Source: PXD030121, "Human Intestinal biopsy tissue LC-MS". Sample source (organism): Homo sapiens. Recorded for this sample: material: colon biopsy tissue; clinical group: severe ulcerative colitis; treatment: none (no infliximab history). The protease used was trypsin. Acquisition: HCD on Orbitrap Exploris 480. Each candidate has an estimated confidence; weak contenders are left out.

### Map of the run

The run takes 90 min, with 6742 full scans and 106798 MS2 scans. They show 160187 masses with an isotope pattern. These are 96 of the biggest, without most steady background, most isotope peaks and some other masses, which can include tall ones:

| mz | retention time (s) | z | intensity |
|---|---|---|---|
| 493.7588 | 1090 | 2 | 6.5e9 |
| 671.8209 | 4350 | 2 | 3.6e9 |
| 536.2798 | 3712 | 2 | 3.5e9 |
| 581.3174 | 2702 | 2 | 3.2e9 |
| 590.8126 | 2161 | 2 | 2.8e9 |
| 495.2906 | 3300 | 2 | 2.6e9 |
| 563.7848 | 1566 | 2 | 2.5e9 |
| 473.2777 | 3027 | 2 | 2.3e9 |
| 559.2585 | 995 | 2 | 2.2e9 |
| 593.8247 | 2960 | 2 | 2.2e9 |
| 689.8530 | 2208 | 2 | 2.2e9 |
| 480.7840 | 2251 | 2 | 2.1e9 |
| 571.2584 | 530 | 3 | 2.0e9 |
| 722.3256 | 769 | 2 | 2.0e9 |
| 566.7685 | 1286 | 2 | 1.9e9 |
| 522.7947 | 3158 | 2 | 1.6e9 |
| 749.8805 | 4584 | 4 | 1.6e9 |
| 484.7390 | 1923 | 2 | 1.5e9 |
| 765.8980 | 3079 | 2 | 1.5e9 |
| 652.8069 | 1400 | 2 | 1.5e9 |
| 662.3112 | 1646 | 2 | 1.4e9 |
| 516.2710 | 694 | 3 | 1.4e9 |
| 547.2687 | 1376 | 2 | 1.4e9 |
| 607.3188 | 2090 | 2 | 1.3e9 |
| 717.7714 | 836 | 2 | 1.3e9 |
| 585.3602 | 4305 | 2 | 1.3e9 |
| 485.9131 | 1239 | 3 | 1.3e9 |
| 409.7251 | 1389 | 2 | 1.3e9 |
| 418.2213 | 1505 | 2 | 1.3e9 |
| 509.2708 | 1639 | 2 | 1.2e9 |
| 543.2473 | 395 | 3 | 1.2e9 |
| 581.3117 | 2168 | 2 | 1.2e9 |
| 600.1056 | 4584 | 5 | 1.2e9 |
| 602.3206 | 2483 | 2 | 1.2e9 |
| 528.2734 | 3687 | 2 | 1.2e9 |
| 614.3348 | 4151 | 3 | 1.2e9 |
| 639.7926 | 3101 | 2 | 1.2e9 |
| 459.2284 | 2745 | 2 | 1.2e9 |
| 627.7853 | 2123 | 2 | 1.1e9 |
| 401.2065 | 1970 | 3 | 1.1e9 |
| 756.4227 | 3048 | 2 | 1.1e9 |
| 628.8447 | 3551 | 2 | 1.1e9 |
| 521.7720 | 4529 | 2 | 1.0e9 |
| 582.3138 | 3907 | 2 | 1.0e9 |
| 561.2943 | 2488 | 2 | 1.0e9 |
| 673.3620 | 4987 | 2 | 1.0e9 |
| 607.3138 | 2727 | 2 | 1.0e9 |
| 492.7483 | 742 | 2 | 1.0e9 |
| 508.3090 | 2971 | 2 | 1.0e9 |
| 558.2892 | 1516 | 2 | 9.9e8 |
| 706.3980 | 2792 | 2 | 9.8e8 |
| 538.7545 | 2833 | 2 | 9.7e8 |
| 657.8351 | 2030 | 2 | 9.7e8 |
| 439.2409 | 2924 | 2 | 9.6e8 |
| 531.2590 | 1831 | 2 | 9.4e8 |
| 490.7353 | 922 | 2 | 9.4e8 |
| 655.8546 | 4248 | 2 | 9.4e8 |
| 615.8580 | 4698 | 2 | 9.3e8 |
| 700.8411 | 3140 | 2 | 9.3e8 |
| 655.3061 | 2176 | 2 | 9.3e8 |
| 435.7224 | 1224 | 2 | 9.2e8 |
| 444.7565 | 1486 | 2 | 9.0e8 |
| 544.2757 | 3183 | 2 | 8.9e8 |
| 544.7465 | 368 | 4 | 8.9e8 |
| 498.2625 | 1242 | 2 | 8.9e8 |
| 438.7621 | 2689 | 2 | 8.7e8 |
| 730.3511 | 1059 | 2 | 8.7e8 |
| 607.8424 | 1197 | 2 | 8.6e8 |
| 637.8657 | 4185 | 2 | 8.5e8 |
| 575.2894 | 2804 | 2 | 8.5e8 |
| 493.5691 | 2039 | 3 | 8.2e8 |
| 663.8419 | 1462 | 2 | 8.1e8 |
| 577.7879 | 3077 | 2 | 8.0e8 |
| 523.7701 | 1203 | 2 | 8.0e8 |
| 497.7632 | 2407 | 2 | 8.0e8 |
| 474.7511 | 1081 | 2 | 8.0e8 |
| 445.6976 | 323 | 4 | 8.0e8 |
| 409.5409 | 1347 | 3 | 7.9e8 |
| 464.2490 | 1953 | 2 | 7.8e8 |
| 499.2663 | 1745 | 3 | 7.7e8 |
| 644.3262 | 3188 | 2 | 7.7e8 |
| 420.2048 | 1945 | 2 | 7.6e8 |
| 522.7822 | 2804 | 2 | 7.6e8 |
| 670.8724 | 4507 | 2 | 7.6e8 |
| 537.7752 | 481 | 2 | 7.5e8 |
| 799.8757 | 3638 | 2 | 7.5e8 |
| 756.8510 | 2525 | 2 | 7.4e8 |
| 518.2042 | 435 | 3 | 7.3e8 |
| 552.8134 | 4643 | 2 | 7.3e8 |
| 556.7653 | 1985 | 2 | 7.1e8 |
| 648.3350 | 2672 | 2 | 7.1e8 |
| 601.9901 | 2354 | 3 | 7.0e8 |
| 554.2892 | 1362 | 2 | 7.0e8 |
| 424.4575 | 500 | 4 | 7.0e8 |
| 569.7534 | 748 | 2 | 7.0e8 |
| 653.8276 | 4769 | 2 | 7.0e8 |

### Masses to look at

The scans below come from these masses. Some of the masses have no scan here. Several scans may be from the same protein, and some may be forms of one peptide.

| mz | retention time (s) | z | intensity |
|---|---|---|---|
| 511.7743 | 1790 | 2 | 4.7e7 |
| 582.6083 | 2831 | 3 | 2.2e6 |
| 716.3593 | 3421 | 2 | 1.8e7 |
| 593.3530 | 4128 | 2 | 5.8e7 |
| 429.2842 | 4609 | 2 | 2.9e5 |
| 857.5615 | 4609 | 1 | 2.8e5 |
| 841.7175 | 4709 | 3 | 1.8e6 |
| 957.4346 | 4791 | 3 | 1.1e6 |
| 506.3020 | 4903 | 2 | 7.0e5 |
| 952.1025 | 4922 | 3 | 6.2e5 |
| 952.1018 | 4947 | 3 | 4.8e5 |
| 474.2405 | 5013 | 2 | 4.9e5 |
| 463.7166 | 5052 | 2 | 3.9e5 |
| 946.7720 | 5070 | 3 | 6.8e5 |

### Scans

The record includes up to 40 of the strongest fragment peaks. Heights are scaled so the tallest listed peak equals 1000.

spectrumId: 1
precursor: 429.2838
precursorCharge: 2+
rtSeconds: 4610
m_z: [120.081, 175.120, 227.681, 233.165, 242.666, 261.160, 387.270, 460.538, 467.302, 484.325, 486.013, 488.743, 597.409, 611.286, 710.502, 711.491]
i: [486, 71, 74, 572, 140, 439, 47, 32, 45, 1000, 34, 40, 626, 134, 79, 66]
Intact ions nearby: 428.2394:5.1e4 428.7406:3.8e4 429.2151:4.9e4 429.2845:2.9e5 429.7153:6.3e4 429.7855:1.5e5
Assignment: FLLPLVR (high)
Peak labels: 120.081 -> immonium F, 175.120 -> y1, 233.165 -> a2, 242.666 -> y4^2, 261.160 -> b2, 387.270 -> y3, 467.302 -> y4-17, 484.325 -> y4, 597.409 -> y5, 710.502 -> y6

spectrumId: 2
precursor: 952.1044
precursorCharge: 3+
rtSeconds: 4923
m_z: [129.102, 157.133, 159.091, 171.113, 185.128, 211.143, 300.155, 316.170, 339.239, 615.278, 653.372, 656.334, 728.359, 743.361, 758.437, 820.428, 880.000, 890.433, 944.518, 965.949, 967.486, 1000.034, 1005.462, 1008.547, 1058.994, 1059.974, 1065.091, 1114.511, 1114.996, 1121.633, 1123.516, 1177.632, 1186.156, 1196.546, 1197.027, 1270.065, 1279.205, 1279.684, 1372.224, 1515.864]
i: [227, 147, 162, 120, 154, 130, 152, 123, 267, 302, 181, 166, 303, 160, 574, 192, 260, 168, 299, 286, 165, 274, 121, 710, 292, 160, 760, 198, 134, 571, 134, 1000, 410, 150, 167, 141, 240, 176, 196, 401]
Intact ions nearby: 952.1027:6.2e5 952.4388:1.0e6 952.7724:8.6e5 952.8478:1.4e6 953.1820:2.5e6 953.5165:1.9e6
Assignment: ALMFM[Oxidation]QWGQFIDHDLDFSPESPAR (fairly high)
Peak labels: 157.133 -> a2, 159.091 -> immonium W, 185.128 -> b2, 316.170 -> b3, 656.334 -> y6, 743.361 -> y7, 890.433 -> y8, 965.949 -> y17^2, 1005.462 -> y9, 1058.994 -> y18^2, 1114.511 -> y19-17^2, 1196.546 -> y20^2, 1270.065 -> y21^2
Likely interfering peptide: IGEWELIQESGVPLKPLFGPGYTGIR, charge 3, m/z 952.85; its peaks: 171.113 -> b2, 300.155 -> b3, 615.278 -> b5, 728.359 -> b6, 820.428 -> y8, 1177.632 -> y11, 1515.864 -> y14

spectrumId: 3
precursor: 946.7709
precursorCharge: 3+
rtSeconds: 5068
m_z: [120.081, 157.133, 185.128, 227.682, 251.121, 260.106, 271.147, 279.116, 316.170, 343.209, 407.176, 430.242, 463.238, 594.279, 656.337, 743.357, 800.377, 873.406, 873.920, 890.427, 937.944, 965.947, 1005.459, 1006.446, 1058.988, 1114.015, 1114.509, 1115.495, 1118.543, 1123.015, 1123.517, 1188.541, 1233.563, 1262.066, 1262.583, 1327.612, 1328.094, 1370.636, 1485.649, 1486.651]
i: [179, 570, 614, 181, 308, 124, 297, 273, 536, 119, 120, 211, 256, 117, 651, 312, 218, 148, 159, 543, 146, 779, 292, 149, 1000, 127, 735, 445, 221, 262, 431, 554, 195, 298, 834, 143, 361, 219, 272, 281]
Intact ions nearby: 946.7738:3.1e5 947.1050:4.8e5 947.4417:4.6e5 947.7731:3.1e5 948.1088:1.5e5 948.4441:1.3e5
Compared with scan 2, this peptide measures about 16.00 Da lighter. Shared peaks include that scan's b2, b3, y6, y7, y8, y9, y17^2 and y18^2. Moved by the same mass, divided by the ion's charge: that scan's y20^2 to 1188.541, y21^2 to 1262.066.
Assignment: ALMFMQWGQFIDHDLDFSPESPAR (high)
Peak labels: 120.081 -> immonium F, 157.133 -> a2, 185.128 -> b2, 251.121 -> internal MF-28, 260.106 -> internal MQ, 279.116 -> internal MF, 316.170 -> b3, 343.209 -> y3, 407.176 -> internal FMQ, 430.242 -> y4, 463.238 -> b4, 594.279 -> b5, 656.337 -> y6, 743.357 -> y7, 873.406 -> y15^2, 890.427 -> y8, 965.947 -> y17^2, 1005.459 -> y9, 1058.988 -> y18^2, 1114.015 -> y19-18^2, 1114.509 -> y19-17^2, 1118.543 -> y10, 1123.015 -> y19^2, 1123.517 -> y19^2+i, 1188.541 -> y20^2, 1233.563 -> y11, 1262.066 -> y21^2, 1327.612 -> y22^2, 1370.636 -> y12, 1485.649 -> y13, 1486.651 -> y13+i

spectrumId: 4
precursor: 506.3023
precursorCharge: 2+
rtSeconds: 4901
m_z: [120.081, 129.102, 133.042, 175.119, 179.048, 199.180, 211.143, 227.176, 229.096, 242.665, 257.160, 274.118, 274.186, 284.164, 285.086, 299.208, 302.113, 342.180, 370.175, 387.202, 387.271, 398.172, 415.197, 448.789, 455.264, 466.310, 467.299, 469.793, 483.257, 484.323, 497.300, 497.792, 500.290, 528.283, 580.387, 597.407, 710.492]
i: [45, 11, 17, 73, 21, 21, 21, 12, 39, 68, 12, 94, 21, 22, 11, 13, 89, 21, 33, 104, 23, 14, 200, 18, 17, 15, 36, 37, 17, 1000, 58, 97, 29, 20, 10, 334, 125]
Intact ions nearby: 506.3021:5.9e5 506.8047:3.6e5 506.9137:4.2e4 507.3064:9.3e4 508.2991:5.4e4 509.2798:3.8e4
Compared with scan 1, the neutral mass is about 154.04 Da heavier. Recurring here: scan 1's y1, y3, y4, y4^2, y5 and y6. Shifted by that mass: scan 1's b2 to 415.197 (b4 here).
Assignment: N[Ammonia-loss]GFLLPLVR (medium)
Peak labels: 120.081 -> immonium F, 175.119 -> y1, 199.180 -> internal LL-28, 211.143 -> internal LP, 227.176 -> internal LL, 242.665 -> y4^2, 257.160 -> y2-17, 274.118 -> a3, 274.186 -> y2, 285.086 -> b3-17, 299.208 -> y5^2, 302.113 -> b3, 387.202 -> a4, 387.271 -> y3, 398.172 -> b4-17, 415.197 -> b4, 466.310 -> y4-18, 467.299 -> y4-17, 484.323 -> y4, 497.300 -> p-18^2, 497.792 -> p-17^2, 500.290 -> a5, 528.283 -> b5, 597.407 -> y5, 710.492 -> y6

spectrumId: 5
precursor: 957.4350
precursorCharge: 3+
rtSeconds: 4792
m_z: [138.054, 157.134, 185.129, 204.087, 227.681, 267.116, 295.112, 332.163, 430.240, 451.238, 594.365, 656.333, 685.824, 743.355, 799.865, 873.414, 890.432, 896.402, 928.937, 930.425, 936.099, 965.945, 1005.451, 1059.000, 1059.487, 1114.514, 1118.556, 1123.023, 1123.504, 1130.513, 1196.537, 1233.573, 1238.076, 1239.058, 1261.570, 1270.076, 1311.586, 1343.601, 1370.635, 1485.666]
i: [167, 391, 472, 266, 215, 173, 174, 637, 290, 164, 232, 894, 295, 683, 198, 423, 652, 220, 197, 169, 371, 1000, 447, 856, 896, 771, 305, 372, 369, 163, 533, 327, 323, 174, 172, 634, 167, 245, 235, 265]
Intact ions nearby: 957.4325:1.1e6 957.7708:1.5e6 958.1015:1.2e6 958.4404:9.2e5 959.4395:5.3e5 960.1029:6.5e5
Relative to scan 2, the neutral mass is about 15.99 Da heavier. The peaks in common include that scan's y6, y7, y8, y9, y17^2, y18^2, y20^2 and y21^2. Moved by the same mass: that scan's b3 to 332.163.
Assignment: ALM[Oxidation]FM[Oxidation]QWGQFIDHDLDFSPESPAR (high)
Peak labels: 157.134 -> a2, 185.129 -> b2, 267.116 -> internal M[Oxidation]F-28, 295.112 -> internal M[Oxidation]F, 332.163 -> b3, 430.240 -> y4, 656.333 -> y6, 685.824 -> y12^2, 743.355 -> y7, 799.865 -> y14^2, 873.414 -> y15^2, 890.432 -> y8, 928.937 -> y16-17^2, 936.099 -> p-64^3, 965.945 -> y17^2, 1005.451 -> y9, 1059.000 -> y18^2, 1114.514 -> y19-17^2, 1118.556 -> y10, 1123.023 -> y19^2, 1196.537 -> y20^2, 1233.573 -> y11, 1238.076 -> y21-64^2, 1261.570 -> y21-17^2, 1270.076 -> y21^2, 1311.586 -> y22-64^2, 1343.601 -> y22^2, 1370.635 -> y12, 1485.666 -> y13

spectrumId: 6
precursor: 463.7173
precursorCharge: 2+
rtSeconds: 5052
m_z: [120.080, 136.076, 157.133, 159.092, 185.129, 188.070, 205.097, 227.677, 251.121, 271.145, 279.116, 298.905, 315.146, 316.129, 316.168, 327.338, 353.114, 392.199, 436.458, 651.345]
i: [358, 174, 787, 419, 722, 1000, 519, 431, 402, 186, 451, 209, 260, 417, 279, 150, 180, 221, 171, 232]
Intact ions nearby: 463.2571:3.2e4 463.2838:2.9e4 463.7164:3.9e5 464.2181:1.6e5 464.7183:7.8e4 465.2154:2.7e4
Assignment: ALMFMQW (fairly high)
Peak labels: 120.080 -> immonium F, 157.133 -> a2, 159.092 -> immonium W, 185.129 -> b2, 205.097 -> y1, 251.121 -> internal MF-28, 279.116 -> internal MF, 315.146 -> y2-18, 316.129 -> y2-17, 316.168 -> b3, 392.199 -> internal LMF

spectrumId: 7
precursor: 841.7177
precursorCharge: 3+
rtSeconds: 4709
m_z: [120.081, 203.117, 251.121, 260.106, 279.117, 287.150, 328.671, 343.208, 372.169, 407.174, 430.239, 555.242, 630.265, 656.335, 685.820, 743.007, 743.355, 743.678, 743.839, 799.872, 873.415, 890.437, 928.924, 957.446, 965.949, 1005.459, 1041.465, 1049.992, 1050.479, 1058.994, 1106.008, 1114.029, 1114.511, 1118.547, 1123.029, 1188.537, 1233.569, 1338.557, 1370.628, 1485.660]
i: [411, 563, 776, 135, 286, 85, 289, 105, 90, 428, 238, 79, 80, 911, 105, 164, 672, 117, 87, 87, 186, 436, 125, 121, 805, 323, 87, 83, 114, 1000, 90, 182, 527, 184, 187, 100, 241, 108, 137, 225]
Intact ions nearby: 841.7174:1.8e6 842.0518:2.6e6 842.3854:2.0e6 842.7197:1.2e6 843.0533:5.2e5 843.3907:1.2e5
Compared with scan 3, this peptide measures about 315.16 Da lighter. Shared peaks include scan 3's y11, y12, y13, y15^2, y17^2, y18^2, y19^2 and y20^2. Shifted by that mass: that scan's b5 to 279.117 (b2 here).
Assignment: FMQWGQFIDHDLDFSPESPAR (high)
Peak labels: 120.081 -> immonium F, 251.121 -> a2, 260.106 -> internal MQ, 279.117 -> b2, 328.671 -> y6^2, 343.208 -> y3, 372.169 -> internal QWG, 407.174 -> b3, 430.239 -> y4, 656.335 -> y6, 685.820 -> y12^2, 799.872 -> y14^2, 873.415 -> y15^2, 890.437 -> y8, 928.924 -> y16-17^2, 957.446 -> y17-17^2, 965.949 -> y17^2, 1005.459 -> y9, 1049.992 -> y18-18^2, 1050.479 -> y18-17^2, 1058.994 -> y18^2, 1114.511 -> y19-17^2, 1118.547 -> y10, 1123.029 -> y19^2, 1188.537 -> y20^2, 1233.569 -> y11, 1370.628 -> y12, 1485.660 -> y13

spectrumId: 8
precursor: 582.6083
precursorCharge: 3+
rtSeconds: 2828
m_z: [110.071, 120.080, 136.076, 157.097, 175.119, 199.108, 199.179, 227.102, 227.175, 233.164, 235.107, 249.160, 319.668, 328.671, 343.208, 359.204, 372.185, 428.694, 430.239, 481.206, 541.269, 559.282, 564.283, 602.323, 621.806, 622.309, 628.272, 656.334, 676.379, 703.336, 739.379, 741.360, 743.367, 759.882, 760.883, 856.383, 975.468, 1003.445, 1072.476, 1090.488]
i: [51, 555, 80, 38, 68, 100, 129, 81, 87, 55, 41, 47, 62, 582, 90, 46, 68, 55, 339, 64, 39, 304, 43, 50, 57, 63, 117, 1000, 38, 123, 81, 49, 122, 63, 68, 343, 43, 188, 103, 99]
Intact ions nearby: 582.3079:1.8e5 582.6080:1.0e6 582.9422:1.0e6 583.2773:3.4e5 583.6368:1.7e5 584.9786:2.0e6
Against scan 7, this peptide measures about 777.33 Da lighter. Recurring here: scan 7's y3, y4, y6 and y6^2.
Assignment: FIDHDLDFSPESPAR (high)
Peak labels: 110.071 -> immonium H, 120.080 -> immonium F, 175.119 -> y1, 199.108 -> internal PE-28, 227.102 -> internal PE, 233.164 -> a2, 235.107 -> internal FS, 319.668 -> y6-18^2, 328.671 -> y6^2, 343.208 -> y3, 372.185 -> y7^2, 428.694 -> b7^2, 430.239 -> y4, 481.206 -> internal IDHD, 541.269 -> y5-18, 559.282 -> y5, 628.272 -> b5, 656.334 -> y6, 741.360 -> b6, 743.367 -> y7, 856.383 -> b7, 1003.445 -> b8, 1072.476 -> b9-18, 1090.488 -> b9

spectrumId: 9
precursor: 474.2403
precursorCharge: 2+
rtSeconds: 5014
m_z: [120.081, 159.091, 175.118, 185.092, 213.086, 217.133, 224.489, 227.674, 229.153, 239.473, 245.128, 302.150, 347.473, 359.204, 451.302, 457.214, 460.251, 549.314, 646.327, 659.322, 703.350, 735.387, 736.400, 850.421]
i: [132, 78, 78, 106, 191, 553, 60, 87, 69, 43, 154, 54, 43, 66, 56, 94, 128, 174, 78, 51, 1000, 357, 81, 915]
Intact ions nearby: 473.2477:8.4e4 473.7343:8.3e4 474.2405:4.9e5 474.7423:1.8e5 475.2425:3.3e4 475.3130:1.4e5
Assignment: PFGWTPSR (high)
Peak labels: 120.081 -> immonium F, 159.091 -> immonium W, 175.118 -> y1, 185.092 -> internal PS, 217.133 -> a2, 245.128 -> b2, 302.150 -> b3, 359.204 -> y3, 460.251 -> y4, 646.327 -> y5, 703.350 -> y6, 850.421 -> y7

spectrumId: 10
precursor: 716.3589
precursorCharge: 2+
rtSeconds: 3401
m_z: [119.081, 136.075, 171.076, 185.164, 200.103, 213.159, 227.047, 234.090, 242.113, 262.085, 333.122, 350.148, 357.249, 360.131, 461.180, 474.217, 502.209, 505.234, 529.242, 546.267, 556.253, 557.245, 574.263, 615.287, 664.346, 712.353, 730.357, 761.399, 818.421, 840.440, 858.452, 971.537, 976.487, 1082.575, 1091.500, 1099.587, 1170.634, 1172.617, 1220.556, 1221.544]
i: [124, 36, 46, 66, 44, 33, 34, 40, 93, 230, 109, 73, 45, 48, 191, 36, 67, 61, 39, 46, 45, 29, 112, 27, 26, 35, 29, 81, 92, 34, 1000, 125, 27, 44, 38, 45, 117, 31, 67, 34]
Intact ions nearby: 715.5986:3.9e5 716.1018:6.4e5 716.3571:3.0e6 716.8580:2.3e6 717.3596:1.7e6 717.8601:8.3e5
Assignment: TC[Carbamidomethyl]AQLPPC[Carbamidomethyl]FPIK (high)
Peak labels: 200.103 -> internal AQ, 234.090 -> a2, 262.085 -> b2, 333.122 -> b3, 357.249 -> y3, 360.131 -> internal C[Carbamidomethyl]AQ, 461.180 -> b4, 502.209 -> internal PPC[Carbamidomethyl]F, 546.267 -> a5, 556.253 -> b5-18, 574.263 -> b5, 664.346 -> y5, 761.399 -> y6, 858.452 -> y7, 971.537 -> y8, 1082.575 -> y9-17, 1099.587 -> y9, 1170.634 -> y10

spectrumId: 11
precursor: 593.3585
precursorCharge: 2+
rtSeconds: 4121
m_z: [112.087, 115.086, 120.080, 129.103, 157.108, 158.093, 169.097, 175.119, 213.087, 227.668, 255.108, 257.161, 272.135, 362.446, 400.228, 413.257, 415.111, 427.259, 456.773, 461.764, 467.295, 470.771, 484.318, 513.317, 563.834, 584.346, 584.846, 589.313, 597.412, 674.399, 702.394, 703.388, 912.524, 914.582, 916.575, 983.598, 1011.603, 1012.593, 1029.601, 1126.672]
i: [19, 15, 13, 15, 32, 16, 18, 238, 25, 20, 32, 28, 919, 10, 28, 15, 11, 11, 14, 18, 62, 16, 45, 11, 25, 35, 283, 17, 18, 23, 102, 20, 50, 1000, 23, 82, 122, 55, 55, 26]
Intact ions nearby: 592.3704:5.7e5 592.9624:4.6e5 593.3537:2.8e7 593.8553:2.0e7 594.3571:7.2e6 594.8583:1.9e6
Relative to scan 1, this peptide measures about 328.15 Da heavier. Recurring here: that scan's y1, y4 and y5. Shifted by that mass: scan 1's b2 to 589.313 (b5 here).
Assignment: RN[Deamidated]GFLLPLVR (high)
Peak labels: 112.087 -> immonium R-17, 120.080 -> immonium F, 157.108 -> y1-18, 158.093 -> y1-17, 175.119 -> y1, 255.108 -> b2-17, 257.161 -> y2-17, 272.135 -> b2, 400.228 -> b7^2, 456.773 -> b8^2, 467.295 -> y4-17, 484.318 -> y4, 584.346 -> p-18^2, 584.846 -> p-17^2, 589.313 -> b5, 597.412 -> y5, 674.399 -> a6, 702.394 -> b6, 912.524 -> b8, 914.582 -> y8, 983.598 -> a9, 1011.603 -> b9, 1012.593 -> y9-17, 1029.601 -> y9

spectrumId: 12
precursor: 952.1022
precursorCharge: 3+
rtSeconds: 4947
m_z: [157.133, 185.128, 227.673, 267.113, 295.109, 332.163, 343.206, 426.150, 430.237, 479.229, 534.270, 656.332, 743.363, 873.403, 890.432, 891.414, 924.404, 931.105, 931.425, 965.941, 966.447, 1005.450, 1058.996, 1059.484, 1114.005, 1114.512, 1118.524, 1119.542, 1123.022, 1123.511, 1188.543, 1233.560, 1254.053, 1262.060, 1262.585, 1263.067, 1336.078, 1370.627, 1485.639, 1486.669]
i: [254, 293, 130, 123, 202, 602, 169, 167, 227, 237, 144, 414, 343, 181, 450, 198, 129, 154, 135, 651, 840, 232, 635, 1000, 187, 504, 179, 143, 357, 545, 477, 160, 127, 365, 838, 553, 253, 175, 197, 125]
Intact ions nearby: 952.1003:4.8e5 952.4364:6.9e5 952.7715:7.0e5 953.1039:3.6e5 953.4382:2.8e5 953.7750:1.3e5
Same precursor as scan 2 and at about the same time. A modification may sit on another residue here, which would move the fragments between the two sites. The peaks in common include that scan's b2, y6, y7, y8, y9, y17^2 and y18^2.
Assignment: ALM[Oxidation]FMQWGQFIDHDLDFSPESPAR (high)
Peak labels: 157.133 -> a2, 185.128 -> b2, 267.113 -> internal M[Oxidation]F-28, 295.109 -> internal M[Oxidation]F, 332.163 -> b3, 343.206 -> y3, 426.150 -> internal M[Oxidation]FM, 430.237 -> y4, 479.229 -> b4, 656.332 -> y6, 743.363 -> y7, 873.403 -> y15^2, 890.432 -> y8, 924.404 -> b7, 965.941 -> y17^2, 966.447 -> y17^2+i, 1005.450 -> y9, 1058.996 -> y18^2, 1114.005 -> y19-18^2, 1114.512 -> y19-17^2, 1118.524 -> y10, 1123.022 -> y19^2, 1188.543 -> y20^2, 1233.560 -> y11, 1262.060 -> y21^2, 1370.627 -> y12, 1485.639 -> y13

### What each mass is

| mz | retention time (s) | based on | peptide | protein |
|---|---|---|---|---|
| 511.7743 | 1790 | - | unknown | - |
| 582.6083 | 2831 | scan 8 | FIDHDLDFSPESPAR | EPX |
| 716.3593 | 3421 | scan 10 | TC[Carbamidomethyl]AQLPPC[Carbamidomethyl]FPIK | EPX |
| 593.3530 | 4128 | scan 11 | RN[Deamidated]GFLLPLVR | EPX |
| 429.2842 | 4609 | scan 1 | FLLPLVR | EPX (or a close relative) |
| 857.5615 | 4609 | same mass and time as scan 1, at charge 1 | FLLPLVR | EPX (or a close relative) |
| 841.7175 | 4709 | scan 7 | FMQWGQFIDHDLDFSPESPAR | EPX |
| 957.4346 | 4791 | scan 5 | ALM[Oxidation]FM[Oxidation]QWGQFIDHDLDFSPESPAR | EPX |
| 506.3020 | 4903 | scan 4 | N[Ammonia-loss]GFLLPLVR (uncertain) | EPX, if the peptide is right |
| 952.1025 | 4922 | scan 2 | ALMFM[Oxidation]QWGQFIDHDLDFSPESPAR | EPX |
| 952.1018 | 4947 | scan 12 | ALM[Oxidation]FMQWGQFIDHDLDFSPESPAR | EPX |
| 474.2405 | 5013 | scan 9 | PFGWTPSR | EPX |
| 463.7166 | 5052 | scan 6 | ALMFMQW | EPX |
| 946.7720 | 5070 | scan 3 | ALMFMQWGQFIDHDLDFSPESPAR | EPX |

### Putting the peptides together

- Scans 1, 2, 3, 5, 6, 7, 8, 9, 10, 11 and 12: 8 peptides of Eosinophil peroxidase (EPX, P11678). These scans cover residues 182-189, 191-200, 221-244 and 256-267 of its 715 residues. 1 of the peptides could also come from a close relative. Scan 4 may belong here too.